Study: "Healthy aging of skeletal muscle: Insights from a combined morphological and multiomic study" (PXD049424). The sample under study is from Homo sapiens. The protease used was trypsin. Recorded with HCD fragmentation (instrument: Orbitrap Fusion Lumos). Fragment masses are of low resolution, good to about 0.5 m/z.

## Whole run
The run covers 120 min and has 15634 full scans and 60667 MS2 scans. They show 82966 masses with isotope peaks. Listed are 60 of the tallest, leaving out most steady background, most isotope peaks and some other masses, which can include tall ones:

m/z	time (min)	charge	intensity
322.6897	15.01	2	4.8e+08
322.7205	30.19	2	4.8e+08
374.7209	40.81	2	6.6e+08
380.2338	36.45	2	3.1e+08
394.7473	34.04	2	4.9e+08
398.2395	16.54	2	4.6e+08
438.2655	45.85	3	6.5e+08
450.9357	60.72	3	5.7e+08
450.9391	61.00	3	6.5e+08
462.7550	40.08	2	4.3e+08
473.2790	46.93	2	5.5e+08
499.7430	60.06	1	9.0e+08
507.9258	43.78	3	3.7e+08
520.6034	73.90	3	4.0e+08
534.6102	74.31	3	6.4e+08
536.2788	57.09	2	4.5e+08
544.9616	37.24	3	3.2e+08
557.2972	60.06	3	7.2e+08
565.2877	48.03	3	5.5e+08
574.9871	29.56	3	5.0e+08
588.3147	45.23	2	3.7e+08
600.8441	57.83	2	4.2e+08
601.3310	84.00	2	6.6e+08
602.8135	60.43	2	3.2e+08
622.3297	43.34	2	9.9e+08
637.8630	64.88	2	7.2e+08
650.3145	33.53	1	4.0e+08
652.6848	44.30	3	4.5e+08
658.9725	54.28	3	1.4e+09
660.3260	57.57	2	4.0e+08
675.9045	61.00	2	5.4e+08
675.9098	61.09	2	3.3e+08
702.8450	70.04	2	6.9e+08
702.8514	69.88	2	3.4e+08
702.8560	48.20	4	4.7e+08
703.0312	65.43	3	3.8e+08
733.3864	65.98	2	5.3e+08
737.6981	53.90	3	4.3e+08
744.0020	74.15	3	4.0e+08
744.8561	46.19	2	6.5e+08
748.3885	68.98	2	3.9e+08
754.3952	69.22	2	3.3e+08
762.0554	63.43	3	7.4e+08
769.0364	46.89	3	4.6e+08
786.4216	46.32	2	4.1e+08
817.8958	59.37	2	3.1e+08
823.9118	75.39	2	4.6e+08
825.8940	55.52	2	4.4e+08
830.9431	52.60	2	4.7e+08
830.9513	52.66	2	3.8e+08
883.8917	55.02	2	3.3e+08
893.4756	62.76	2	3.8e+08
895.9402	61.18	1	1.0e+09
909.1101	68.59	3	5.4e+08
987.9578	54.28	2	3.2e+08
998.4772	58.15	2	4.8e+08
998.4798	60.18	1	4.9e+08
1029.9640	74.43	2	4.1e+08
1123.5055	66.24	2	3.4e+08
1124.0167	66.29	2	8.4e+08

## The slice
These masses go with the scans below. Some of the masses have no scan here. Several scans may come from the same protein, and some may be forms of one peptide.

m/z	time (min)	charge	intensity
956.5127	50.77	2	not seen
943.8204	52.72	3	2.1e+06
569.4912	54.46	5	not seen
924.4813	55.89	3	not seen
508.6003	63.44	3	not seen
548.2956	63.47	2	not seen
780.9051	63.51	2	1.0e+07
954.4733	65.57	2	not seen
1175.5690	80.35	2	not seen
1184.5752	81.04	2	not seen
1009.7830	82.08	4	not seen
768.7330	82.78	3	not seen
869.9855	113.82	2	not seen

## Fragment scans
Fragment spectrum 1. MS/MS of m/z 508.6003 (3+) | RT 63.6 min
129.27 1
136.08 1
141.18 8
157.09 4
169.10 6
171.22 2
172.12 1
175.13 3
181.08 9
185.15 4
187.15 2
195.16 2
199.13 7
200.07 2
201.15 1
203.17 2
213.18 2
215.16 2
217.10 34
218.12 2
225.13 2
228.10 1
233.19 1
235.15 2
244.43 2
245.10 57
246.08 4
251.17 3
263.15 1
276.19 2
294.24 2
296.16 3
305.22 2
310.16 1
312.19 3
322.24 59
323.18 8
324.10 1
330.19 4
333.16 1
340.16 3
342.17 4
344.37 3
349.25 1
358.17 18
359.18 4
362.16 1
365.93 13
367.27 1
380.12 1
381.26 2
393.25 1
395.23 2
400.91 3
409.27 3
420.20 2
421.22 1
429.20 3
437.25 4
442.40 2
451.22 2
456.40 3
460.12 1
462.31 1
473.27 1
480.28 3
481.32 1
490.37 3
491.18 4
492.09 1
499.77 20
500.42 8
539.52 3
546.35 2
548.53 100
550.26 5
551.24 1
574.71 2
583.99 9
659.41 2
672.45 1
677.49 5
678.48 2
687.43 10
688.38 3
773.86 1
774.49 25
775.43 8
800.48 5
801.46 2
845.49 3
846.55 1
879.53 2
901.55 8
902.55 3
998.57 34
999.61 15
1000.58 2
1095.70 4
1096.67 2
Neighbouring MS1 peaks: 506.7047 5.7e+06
ID: DELAPPTLHLDFR
Match confidence: 0.99
Lower-ranked matches: nothing close
Source protein: Titin (TTN, Q8WZ42)
Peak assignments: 157.09 is y1-18, 175.13 is y1, 217.10 is a2, 245.10 is b2, 305.22 is y2-17, 312.19 is b6(2+), 322.24 is y2, 330.19 is a3, 340.16 is b3-18, 358.17 is b3, 359.18 is b3 13C, 365.93 is y9(3+), 400.91 is y6(2+), 429.20 is b4, 437.25 is y3, 499.77 is y8(2+), 548.53 is y9(2+), 550.26 is y4, 551.24 is y4 13C, 583.99 is y10(2+), 687.43 is y5, 688.38 is y5 13C, 800.48 is y6, 801.46 is y6 13C, 901.55 is y7, 902.55 is y7 13C, 998.57 is y8, 999.61 is y8 13C, 1095.70 is y9, 1096.67 is y9 13C

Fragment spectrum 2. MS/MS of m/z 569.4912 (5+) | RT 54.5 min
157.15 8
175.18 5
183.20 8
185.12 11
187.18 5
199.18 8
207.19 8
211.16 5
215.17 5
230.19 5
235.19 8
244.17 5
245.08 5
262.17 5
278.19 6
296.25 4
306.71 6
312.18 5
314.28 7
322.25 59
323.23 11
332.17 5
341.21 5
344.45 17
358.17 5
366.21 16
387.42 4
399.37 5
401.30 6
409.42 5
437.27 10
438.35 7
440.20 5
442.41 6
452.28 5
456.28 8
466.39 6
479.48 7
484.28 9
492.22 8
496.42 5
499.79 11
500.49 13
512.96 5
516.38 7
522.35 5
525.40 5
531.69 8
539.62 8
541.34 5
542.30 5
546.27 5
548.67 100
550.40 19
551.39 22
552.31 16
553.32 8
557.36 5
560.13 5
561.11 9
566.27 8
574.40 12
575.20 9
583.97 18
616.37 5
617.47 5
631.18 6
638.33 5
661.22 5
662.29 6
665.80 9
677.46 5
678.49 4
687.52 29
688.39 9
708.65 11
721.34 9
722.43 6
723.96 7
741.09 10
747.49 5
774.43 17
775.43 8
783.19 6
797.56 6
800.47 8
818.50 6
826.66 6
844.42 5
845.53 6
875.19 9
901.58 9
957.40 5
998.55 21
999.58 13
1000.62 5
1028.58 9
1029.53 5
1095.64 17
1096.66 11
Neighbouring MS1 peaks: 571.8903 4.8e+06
Against scan 1, the neutral mass is about 1319.64 Da heavier. Recurring here: scan 1's y4, y5, y6, y7, y8, y8(2+), y9 and y9(2+).
ID: PSFC(cam)TKPITC(cam)KDELAPPTLHLDFR
Match confidence: 0.99
Lower-ranked matches: nothing close
Source protein: Titin (TTN, Q8WZ42)
Peak assignments: 157.15 is a2 or y1-18, 175.18 is y1, 185.12 is b2, 322.25 is y2, 332.17 is b3, 344.45 is y5(2+), 437.27 is y3, 492.22 is b4, 499.79 is y8(2+), 548.67 is y9(2+), 550.40 is y4, 551.39 is y14(3+), 566.27 is prec-18(5+), 583.97 is y10(2+) or b15(3+), 687.52 is y5, 688.39 is y5 13C, 721.34 is b6, 800.47 is y6, 818.50 is b7, 826.66 is y14(2+), 875.19 is b15(2+), 901.58 is y7, 998.55 is y8, 999.58 is y8 13C, 1095.64 is y9, 1096.66 is y9 13C

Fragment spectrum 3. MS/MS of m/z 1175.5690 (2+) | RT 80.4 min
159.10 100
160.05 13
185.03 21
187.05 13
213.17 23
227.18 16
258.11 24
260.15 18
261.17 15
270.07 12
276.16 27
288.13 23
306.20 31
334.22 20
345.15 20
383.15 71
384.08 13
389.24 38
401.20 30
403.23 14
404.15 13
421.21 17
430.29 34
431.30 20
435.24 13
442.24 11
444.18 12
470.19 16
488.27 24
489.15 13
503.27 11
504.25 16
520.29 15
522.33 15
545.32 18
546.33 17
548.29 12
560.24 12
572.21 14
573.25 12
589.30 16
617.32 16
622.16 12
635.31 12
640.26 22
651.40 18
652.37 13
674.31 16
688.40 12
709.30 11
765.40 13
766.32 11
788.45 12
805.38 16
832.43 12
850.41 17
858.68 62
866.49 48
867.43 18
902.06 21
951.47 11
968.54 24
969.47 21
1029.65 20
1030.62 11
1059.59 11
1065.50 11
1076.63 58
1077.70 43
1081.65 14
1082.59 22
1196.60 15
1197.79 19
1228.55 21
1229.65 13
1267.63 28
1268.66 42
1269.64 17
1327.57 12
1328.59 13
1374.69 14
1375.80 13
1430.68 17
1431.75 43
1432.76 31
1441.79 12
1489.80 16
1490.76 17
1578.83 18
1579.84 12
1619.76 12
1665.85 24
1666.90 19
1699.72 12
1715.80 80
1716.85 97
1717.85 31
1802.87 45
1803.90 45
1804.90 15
ID: LTWFSPEDDGGS(-h2o)PITNYVIEK
Match confidence: 0.50
Lower-ranked matches: LTWFSPEDD(-h2o)GGSPITNYVIEK (0.25); LTWFSPED(-h2o)DGGSPITNYVIEK (0.10); none of these (0.15)
Too few site-determining ions to place the modification firmly.
Source protein: Titin (TTN, Q8WZ42)
Peak assignments under the best match: 159.10 is imm W, 187.05 is a2, 258.11 is y2-18, 276.16 is y2, 383.15 is b3-18, 384.08 is b3-18 13C, 389.24 is y3, 401.20 is b3, 488.27 is y4, 520.29 is a4, 548.29 is b4, 617.32 is b5-18, 635.31 is b5, 651.40 is y5, 765.40 is y6, 858.68 is y16(2+), 866.49 is y7, 867.43 is y7 13C, 902.06 is y17(2+), 1059.59 is y9-17 or y19-18(2+), 1076.63 is y9, 1077.70 is y9 13C, 1374.69 is y13, 1375.80 is y13 13C, 1489.80 is y14, 1490.76 is y14 13C, 1699.72 is b16, 1715.80 is y16, 1716.85 is y16 13C, 1802.87 is y17, 1803.90 is y17 13C

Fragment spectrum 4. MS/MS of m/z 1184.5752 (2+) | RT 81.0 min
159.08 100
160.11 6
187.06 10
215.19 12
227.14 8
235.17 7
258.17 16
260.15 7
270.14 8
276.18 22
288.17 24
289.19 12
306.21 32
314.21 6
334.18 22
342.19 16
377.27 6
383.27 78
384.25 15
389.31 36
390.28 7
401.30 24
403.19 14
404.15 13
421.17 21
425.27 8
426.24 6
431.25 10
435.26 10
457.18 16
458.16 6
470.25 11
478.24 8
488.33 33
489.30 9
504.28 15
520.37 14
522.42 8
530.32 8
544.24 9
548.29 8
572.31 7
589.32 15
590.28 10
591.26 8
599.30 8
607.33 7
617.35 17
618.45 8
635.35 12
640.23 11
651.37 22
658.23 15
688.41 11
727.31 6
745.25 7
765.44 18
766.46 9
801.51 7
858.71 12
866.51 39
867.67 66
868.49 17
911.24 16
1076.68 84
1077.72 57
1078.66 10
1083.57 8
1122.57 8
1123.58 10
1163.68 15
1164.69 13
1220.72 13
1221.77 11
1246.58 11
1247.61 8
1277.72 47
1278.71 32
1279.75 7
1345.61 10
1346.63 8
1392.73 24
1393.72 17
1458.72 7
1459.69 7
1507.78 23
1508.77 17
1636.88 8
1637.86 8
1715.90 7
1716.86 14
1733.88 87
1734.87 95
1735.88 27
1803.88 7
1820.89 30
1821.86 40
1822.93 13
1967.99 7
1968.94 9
ID: LTWFSPEDDGGSPITNYVIEK
Match confidence: 0.99
Lower-ranked matches: nothing close
Source protein: Titin (TTN, Q8WZ42)
Peak assignments: 159.08 is imm W, 187.06 is a2, 215.19 is b2, 258.17 is y2-18, 276.18 is y2, 383.27 is b3-18, 384.25 is b3-18 13C, 389.31 is y3, 390.28 is y3 13C, 401.30 is b3, 470.25 is y4-18, 488.33 is y4, 489.30 is y4 13C, 520.37 is a4, 530.32 is b4-18, 548.29 is b4, 607.33 is a5, 617.35 is b5-18, 618.45 is b5-18 13C, 635.35 is b5, 651.37 is y5, 765.44 is y6, 766.46 is y6 13C, 866.51 is y7, 867.67 is y16(2+), 911.24 is y17(2+), 1076.68 is y9, 1077.72 is y9 13C, 1163.68 is y10, 1164.69 is y10 13C, 1220.72 is y11, 1221.77 is y11 13C, 1277.72 is y12, 1278.71 is y12 13C, 1392.73 is y13, 1393.72 is y13 13C, 1507.78 is y14, 1508.77 is y14 13C, 1636.88 is y15, 1637.86 is y15 13C, 1715.90 is y16-18, 1716.86 is y16-17, 1733.88 is y16, 1734.87 is y16 13C, 1803.88 is y17-17, 1820.89 is y17, 1821.86 is y17 13C, 1967.99 is y18, 1968.94 is y18 13C

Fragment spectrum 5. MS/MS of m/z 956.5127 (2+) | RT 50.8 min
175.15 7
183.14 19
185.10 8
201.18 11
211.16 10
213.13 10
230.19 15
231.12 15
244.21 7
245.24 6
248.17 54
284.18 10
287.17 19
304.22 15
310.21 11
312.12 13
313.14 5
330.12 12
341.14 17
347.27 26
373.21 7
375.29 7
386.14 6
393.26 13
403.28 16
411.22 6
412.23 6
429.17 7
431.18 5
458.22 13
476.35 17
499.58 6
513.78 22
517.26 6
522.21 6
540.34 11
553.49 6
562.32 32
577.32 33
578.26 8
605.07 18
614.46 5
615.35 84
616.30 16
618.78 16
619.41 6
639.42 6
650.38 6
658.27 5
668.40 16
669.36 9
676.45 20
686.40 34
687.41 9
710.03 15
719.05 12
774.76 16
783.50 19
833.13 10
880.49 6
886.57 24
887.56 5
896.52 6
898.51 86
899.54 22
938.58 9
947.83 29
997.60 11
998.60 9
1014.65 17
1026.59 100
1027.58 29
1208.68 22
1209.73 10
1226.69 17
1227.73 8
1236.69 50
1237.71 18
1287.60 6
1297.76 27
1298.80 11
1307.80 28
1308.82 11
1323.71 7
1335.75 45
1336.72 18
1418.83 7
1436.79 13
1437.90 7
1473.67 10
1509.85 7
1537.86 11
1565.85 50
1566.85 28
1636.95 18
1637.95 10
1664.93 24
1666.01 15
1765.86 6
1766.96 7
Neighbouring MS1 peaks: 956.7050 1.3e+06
ID: FRVPDAPDQPIVTEVTK
Match confidence: 0.99
Lower-ranked matches: nothing close
Source protein: Titin (TTN, Q8WZ42)
Peak assignments: 230.19 is y2-18, 248.17 is y2, 287.17 is b2-17, 304.22 is b2, 347.27 is y3, 375.29 is a3, 386.14 is b3-17, 403.28 is b3, 458.22 is y4-18, 476.35 is y4, 513.78 is b9(2+), 562.32 is b10(2+), 577.32 is y5, 578.26 is y5 13C, 605.07 is y11-18(2+), 615.35 is b5, 616.30 is b5 13C, 668.40 is b6-18, 676.45 is y6, 686.40 is b6, 687.41 is b6 13C, 719.05 is b13(2+), 783.50 is b7, 833.13 is b15(2+), 880.49 is b8-18, 886.57 is y8, 887.56 is y8 13C, 898.51 is b8, 899.54 is b8 13C, 947.83 is prec-18(2+), 997.60 is y9-17, 998.60 is y9-17 13C, 1014.65 is y9, 1026.59 is b9, 1027.58 is b9 13C, 1208.68 is y11-18 or a11, 1226.69 is y11, 1227.73 is y11 13C, 1236.69 is b11, 1237.71 is b11 13C, 1297.76 is y12, 1298.80 is y12 13C, 1307.80 is a12, 1335.75 is b12, 1336.72 is b12 13C, 1418.83 is b13-18, 1436.79 is b13, 1437.90 is b13 13C, 1509.85 is y14, 1537.86 is a14, 1565.85 is b14, 1566.85 is b14 13C, 1636.95 is a15, 1664.93 is b15, 1666.01 is b15 13C, 1765.86 is b16, 1766.96 is b16 13C

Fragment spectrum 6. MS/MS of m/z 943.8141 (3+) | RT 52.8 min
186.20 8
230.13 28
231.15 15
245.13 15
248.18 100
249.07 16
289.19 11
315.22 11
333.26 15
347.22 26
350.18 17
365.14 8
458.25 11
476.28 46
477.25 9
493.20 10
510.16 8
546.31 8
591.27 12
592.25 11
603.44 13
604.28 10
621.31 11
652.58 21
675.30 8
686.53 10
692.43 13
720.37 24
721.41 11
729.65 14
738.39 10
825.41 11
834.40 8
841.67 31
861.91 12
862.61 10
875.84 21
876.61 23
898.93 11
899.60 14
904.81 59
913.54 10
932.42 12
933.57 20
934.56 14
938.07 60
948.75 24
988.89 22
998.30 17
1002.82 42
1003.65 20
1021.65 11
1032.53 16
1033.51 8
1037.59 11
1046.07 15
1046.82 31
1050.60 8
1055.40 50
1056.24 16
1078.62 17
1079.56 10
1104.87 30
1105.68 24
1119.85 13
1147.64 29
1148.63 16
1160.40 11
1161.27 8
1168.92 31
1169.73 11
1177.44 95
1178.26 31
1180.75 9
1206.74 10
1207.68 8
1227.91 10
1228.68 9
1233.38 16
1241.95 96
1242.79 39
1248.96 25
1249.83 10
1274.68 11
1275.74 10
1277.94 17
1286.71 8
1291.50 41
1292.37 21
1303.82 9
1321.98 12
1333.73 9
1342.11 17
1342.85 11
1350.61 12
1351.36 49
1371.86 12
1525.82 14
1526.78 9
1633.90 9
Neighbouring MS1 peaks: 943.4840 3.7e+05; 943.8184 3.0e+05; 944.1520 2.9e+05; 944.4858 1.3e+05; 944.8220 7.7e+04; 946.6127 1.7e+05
ID: KGFC(cam)QVN(deam)VVDRPGPPVGPVSFDEVTK
Match confidence: 0.25
Lower-ranked matches: KGFC(cam)QVNVVDRPGPPVGPVSFDEVTK picked at isotope +1 (0.15); none of these (0.60)
Source protein: Titin (TTN, Q8WZ42), if the peptide is right
Peak assignments under the best match: 186.20 is b2, 230.13 is y2-18, 248.18 is y2, 315.22 is b3-18, 333.26 is b3, 347.22 is y3, 458.25 is y4-18, 476.28 is y4, 477.25 is y4 13C, 493.20 is b4, 591.27 is y5, 621.31 is b5, 686.53 is y13(2+), 720.37 is b6, 721.41 is b6 13C, 738.39 is y6, 825.41 is y7, 841.67 is y16(2+), 876.61 is b16(2+), 898.93 is y17(2+), 904.81 is b17(2+), 938.07 is prec-18(3+), 948.75 is y18(2+), 998.30 is y19(2+), 1002.82 is b19(2+), 1021.65 is y9, 1037.59 is b20-18(2+), 1046.82 is b20(2+), 1055.40 is y20(2+), 1078.62 is y10, 1079.56 is y10 13C, 1168.92 is y22(2+) or b22-18(2+), 1177.44 is b22(2+) or y11, 1241.95 is b23(2+), 1274.68 is y12, 1275.74 is y12 13C, 1291.50 is b24(2+), 1342.11 is b25(2+) or y25-18(2+), 1351.36 is y25(2+), 1371.86 is y13, 1525.82 is y15, 1526.78 is y15 13C

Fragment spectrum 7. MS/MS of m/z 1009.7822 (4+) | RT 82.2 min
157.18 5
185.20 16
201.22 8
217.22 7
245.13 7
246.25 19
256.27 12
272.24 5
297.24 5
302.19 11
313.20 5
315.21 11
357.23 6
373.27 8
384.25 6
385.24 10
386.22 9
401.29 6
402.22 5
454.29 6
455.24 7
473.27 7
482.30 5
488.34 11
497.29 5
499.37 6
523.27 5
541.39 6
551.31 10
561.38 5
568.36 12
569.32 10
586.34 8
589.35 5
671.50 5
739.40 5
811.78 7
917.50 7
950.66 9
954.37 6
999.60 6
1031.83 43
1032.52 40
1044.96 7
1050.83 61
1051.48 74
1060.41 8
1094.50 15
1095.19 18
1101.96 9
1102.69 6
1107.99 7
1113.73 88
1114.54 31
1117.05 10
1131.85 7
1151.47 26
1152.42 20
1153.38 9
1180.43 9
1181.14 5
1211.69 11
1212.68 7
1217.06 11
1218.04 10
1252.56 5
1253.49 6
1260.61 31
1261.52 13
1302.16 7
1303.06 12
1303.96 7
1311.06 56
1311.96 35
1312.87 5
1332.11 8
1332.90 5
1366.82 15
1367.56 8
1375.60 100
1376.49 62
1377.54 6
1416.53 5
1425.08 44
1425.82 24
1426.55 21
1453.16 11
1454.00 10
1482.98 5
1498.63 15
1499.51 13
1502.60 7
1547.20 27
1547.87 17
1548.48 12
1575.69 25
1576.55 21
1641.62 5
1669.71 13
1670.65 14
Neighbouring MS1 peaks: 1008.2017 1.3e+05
ID: IAAENSIGMGPFVETSEALVIREPITVPERPEDLEVK
Match confidence: 0.99
Lower-ranked matches: nothing close
Source protein: Titin (TTN, Q8WZ42)
Peak assignments: 157.18 is a2, 185.20 is b2, 246.25 is y2, 256.27 is b3, 302.19 is y5(2+), 385.24 is b4, 482.30 is b5-17, 488.34 is y4, 499.37 is b5, 568.36 is b6-18, 586.34 is b6, 950.66 is b19-18(2+) or y25(3+), 1031.83 is y27(3+), 1050.83 is y28(3+), 1060.41 is y18(2+), 1094.50 is y29(3+), 1113.73 is y30(3+), 1117.05 is y19(2+), 1211.69 is y10, 1212.68 is y10 13C, 1217.06 is y21(2+), 1260.61 is y22(2+), 1311.06 is y23(2+), 1375.60 is y24(2+), 1425.08 is y25(2+), 1453.16 is b28-18(2+) or b28-17(2+), 1498.63 is y26(2+), 1547.20 is y27(2+), 1575.69 is y28(2+), 1669.71 is y30(2+)

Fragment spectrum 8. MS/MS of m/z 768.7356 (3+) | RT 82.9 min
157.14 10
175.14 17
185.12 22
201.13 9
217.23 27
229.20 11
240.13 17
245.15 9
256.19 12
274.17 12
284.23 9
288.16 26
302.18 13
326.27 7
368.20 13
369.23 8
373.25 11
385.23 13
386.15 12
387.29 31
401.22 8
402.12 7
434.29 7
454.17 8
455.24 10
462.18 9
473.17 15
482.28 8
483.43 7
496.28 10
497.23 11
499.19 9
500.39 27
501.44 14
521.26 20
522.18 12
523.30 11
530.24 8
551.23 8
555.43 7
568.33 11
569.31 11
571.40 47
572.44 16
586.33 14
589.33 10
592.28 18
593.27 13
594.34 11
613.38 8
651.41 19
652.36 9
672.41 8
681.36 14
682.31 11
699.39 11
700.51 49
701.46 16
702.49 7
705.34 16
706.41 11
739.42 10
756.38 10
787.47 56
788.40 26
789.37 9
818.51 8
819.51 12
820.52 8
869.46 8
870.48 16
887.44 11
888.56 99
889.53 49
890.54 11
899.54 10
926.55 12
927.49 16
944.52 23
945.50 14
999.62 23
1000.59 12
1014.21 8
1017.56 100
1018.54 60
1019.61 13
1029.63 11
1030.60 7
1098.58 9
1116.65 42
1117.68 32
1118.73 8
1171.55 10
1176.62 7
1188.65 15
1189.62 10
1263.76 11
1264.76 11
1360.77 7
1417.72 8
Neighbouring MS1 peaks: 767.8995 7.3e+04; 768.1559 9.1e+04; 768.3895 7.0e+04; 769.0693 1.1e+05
Compared with scan 7, the neutral mass is about 1731.91 Da lighter. The peaks in common include that scan's b2, b3, b4, b5 and b6.
ID: IAAENSIGMGPFVETSEALVIR
Match confidence: 0.99
Lower-ranked matches: nothing close
Source protein: Titin (TTN, Q8WZ42)
Peak assignments: 157.14 is a2 or y1-18, 175.14 is y1, 185.12 is b2, 256.19 is b3, 288.16 is y2, 385.23 is b4, 387.29 is y3, 499.19 is b5, 500.39 is y4, 521.26 is b11(2+), 568.33 is b6-18, 571.40 is y5, 572.44 is y5 13C, 586.33 is b6, 681.36 is b7-18 or y12(2+), 699.39 is b7, 700.51 is y6, 701.46 is y6 13C, 739.42 is b8-17, 756.38 is b8, 787.47 is y7, 788.40 is y7 13C, 869.46 is b9-18, 870.48 is y8-18 or b9-17, 887.44 is b9, 888.56 is y8, 889.53 is y8 13C, 927.49 is b10-17, 944.52 is b10, 945.50 is b10 13C, 1017.56 is y9, 1018.54 is y9 13C, 1098.58 is y10-18, 1116.65 is y10, 1117.68 is y10 13C, 1188.65 is b12, 1189.62 is b12 13C, 1263.76 is y11, 1264.76 is y11 13C, 1360.77 is y12, 1417.72 is y13

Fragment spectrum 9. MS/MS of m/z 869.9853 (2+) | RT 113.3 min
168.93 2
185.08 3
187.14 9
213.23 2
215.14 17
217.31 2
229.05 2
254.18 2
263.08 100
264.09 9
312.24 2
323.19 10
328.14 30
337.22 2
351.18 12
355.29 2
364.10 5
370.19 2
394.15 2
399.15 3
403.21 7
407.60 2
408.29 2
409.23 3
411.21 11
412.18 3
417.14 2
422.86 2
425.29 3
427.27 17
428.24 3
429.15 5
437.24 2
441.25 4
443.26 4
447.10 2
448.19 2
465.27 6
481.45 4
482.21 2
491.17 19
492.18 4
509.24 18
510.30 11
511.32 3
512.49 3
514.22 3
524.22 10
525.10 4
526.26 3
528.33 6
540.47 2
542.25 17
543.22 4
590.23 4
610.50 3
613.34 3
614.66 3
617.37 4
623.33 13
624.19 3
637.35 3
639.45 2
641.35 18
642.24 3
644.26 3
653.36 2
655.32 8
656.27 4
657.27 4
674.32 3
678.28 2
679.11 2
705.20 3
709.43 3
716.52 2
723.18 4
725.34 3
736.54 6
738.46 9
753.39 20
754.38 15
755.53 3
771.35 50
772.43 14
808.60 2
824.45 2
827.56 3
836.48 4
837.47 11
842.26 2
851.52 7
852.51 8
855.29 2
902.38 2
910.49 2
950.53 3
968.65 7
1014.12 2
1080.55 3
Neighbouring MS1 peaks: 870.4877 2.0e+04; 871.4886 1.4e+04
ID: TIIVDVLDVPGPVGTPF
Match confidence: 0.99
Lower-ranked matches: nothing close
Source protein: Titin (TTN, Q8WZ42)
Peak assignments: 187.14 is a2, 215.14 is b2, 263.08 is y2, 328.14 is b3, 364.10 is y3, 409.23 is b4-18, 427.27 is b4, 428.24 is b4 13C, 524.22 is b5-18, 525.10 is b5-18 13C, 542.25 is b5, 543.22 is b5 13C, 613.34 is a6, 617.37 is y6, 623.33 is b6-18, 624.19 is b6-18 13C, 641.35 is b6, 642.24 is b6 13C, 674.32 is y7, 753.39 is y8-18, 754.38 is b7, 755.53 is b7 13C, 771.35 is y8, 772.43 is y8 13C, 851.52 is b8-18, 950.53 is b9-18, 1080.55 is y11-18

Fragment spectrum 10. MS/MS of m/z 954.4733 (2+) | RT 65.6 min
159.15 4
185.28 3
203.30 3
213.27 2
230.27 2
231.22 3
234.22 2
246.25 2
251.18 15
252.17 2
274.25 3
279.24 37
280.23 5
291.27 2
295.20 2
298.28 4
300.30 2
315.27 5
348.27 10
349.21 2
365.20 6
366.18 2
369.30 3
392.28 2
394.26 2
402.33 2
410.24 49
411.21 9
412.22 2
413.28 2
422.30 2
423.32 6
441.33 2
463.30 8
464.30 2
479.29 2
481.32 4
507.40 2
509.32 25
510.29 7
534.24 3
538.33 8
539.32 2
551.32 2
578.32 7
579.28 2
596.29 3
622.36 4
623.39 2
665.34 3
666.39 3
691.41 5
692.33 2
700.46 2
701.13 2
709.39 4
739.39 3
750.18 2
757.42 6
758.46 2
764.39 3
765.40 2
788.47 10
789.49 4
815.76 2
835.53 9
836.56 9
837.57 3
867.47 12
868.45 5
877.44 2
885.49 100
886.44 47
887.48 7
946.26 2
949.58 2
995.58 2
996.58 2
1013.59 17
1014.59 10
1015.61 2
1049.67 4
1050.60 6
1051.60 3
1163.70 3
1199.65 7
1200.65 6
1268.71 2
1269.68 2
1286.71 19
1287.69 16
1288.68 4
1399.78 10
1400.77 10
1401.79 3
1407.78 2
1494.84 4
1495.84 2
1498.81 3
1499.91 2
ID: DYMVISWKPPLDDGGSK
Match confidence: 0.90
Lower-ranked matches: nothing close
Source protein: Titin (TTN, Q8WZ42)
Peak assignments: 159.15 is imm W, 234.22 is y2, 251.18 is a2, 274.25 is y3-17, 279.24 is b2, 291.27 is y3, 348.27 is y4, 392.28 is b3-18, 410.24 is b3, 411.21 is b3 13C, 463.30 is y5, 464.30 is y5 13C, 481.32 is a4, 509.32 is b4, 510.29 is b4 13C, 578.32 is y6, 579.28 is y6 13C, 622.36 is b5, 623.39 is b5 13C, 700.46 is y13(2+), 709.39 is b6, 788.47 is y8, 789.49 is y8 13C, 867.47 is a7 or y9-18, 877.44 is b7-18, 885.49 is y9, 886.44 is y9 13C, 1013.59 is y10, 1014.59 is y10 13C, 1268.71 is y12-18, 1286.71 is y12, 1287.69 is y12 13C, 1399.78 is y13, 1400.77 is y13 13C, 1498.81 is y14, 1499.91 is y14 13C

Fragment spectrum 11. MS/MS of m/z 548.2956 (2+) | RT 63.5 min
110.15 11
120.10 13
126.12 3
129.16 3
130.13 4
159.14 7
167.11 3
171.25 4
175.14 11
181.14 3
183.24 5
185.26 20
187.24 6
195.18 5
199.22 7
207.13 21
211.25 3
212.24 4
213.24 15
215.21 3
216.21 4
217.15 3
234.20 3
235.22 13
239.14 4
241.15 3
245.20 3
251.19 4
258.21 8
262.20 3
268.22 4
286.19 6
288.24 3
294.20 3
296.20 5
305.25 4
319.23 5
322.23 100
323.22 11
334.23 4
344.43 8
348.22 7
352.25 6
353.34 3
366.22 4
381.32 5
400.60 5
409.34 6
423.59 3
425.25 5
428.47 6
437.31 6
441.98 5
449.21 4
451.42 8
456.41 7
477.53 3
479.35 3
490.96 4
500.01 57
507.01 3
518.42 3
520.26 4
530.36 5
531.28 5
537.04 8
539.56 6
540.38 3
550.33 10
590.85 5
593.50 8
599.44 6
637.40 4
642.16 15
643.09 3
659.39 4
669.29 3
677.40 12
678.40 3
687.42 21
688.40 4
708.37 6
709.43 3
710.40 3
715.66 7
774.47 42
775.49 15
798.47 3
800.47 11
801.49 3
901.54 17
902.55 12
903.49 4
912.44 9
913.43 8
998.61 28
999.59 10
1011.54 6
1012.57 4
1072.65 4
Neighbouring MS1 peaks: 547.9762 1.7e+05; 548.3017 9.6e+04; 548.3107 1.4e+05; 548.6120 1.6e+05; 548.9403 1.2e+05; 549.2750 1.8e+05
Compared with scan 1, this peptide measures about 428.20 Da lighter. Shared peaks include that scan's y2, y3, y4, y5, y6, y7, y8 and y8(2+).
ID: PPTLHLDFR
Match confidence: 0.90
Lower-ranked matches: nothing close
Source protein: Titin (TTN, Q8WZ42)
Peak assignments: 110.15 is imm H, 120.10 is imm F, 167.11 is a2, 175.14 is y1, 195.18 is b2, 268.22 is a3, 296.20 is b3, 305.25 is y2-17, 322.23 is y2, 344.43 is y5(2+), 381.32 is a4, 409.34 is b4, 437.31 is y3, 500.01 is y8(2+), 550.33 is y4, 659.39 is b6, 687.42 is y5, 688.40 is y5 13C, 774.47 is b7, 775.49 is b7 13C, 800.47 is y6, 801.49 is y6 13C, 901.54 is y7, 902.55 is y7 13C, 998.61 is y8, 999.59 is y8 13C

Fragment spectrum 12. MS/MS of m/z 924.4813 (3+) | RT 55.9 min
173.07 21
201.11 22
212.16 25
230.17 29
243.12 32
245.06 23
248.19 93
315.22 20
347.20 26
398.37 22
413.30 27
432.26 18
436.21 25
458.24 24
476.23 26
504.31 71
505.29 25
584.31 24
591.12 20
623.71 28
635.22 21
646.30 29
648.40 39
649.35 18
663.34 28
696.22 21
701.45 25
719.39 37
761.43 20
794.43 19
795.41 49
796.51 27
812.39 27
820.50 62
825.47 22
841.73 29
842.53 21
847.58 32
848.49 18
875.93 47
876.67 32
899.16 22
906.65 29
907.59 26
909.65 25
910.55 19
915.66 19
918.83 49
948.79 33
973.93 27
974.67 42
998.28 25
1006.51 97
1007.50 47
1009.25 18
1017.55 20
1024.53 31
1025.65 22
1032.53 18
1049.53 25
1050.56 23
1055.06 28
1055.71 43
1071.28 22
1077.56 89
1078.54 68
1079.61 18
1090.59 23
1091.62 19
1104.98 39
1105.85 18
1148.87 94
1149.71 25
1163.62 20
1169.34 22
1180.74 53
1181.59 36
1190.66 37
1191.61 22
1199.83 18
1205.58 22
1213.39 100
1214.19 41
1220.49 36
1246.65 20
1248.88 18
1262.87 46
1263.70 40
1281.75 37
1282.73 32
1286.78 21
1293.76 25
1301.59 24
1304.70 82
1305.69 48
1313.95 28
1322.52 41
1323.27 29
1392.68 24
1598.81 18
ID: KGFCQVNVVDRPGPPVGPVSFDEVTK
Match confidence: 0.99
Lower-ranked matches: nothing close
Source protein: Titin (TTN, Q8WZ42)
Peak assignments: 230.17 is y2-18, 248.19 is y2, 315.22 is b3-18, 347.20 is y3, 413.30 is y7(2+), 436.21 is b4, 458.24 is y4-18, 476.23 is y4, 591.12 is y5, 646.30 is b6-17, 663.34 is b6, 825.47 is y7, 841.73 is y16(2+), 847.58 is b16(2+), 875.93 is b17(2+) or b25(3+), 899.16 is y17(2+), 915.66 is b18-18(2+), 918.83 is prec-18(3+), 948.79 is y18(2+), 973.93 is b19(2+), 998.28 is y19(2+), 1017.55 is b20(2+), 1055.06 is y20(2+), 1090.59 is b10, 1091.62 is b10 13C, 1104.98 is y21(2+), 1148.87 is b22(2+), 1213.39 is b23(2+), 1220.49 is y23(2+), 1246.65 is b11, 1262.87 is b24(2+), 1293.76 is y24(2+), 1322.52 is y25(2+)

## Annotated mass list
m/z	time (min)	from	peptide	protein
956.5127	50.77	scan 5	FRVPDAPDQPIVTEVTK	TTN
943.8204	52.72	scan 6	KGFC(cam)QVN(deam)VVDRPGPPVGPVSFDEVTK (only a guess)	TTN, if the peptide is right
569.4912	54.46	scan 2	PSFC(cam)TKPITC(cam)KDELAPPTLHLDFR	TTN
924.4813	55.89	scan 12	KGFCQVNVVDRPGPPVGPVSFDEVTK	TTN
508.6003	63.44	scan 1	DELAPPTLHLDFR	TTN
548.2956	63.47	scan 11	PPTLHLDFR	TTN
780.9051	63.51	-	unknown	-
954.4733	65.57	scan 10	DYMVISWKPPLDDGGSK	TTN
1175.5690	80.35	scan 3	LTWFSPEDDGGS(-h2o)PITNYVIEK (site uncertain)	TTN
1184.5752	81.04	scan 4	LTWFSPEDDGGSPITNYVIEK	TTN
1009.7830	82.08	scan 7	IAAENSIGMGPFVETSEALVIREPITVPERPEDLEVK	TTN
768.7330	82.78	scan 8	IAAENSIGMGPFVETSEALVIR	TTN
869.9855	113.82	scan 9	TIIVDVLDVPGPVGTPF	TTN

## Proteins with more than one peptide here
- Scans 1, 2, 3, 4, 5, 7, 8, 9, 10, 11 and 12: 10 peptides of Titin (TTN, Q8WZ42). These scans cover residues 17534-17550, 17562-17582, 17617-17653, 17729-17752, 17828-17870 and 17936-17952 of its 34350 residues. Scan 6 may belong here too.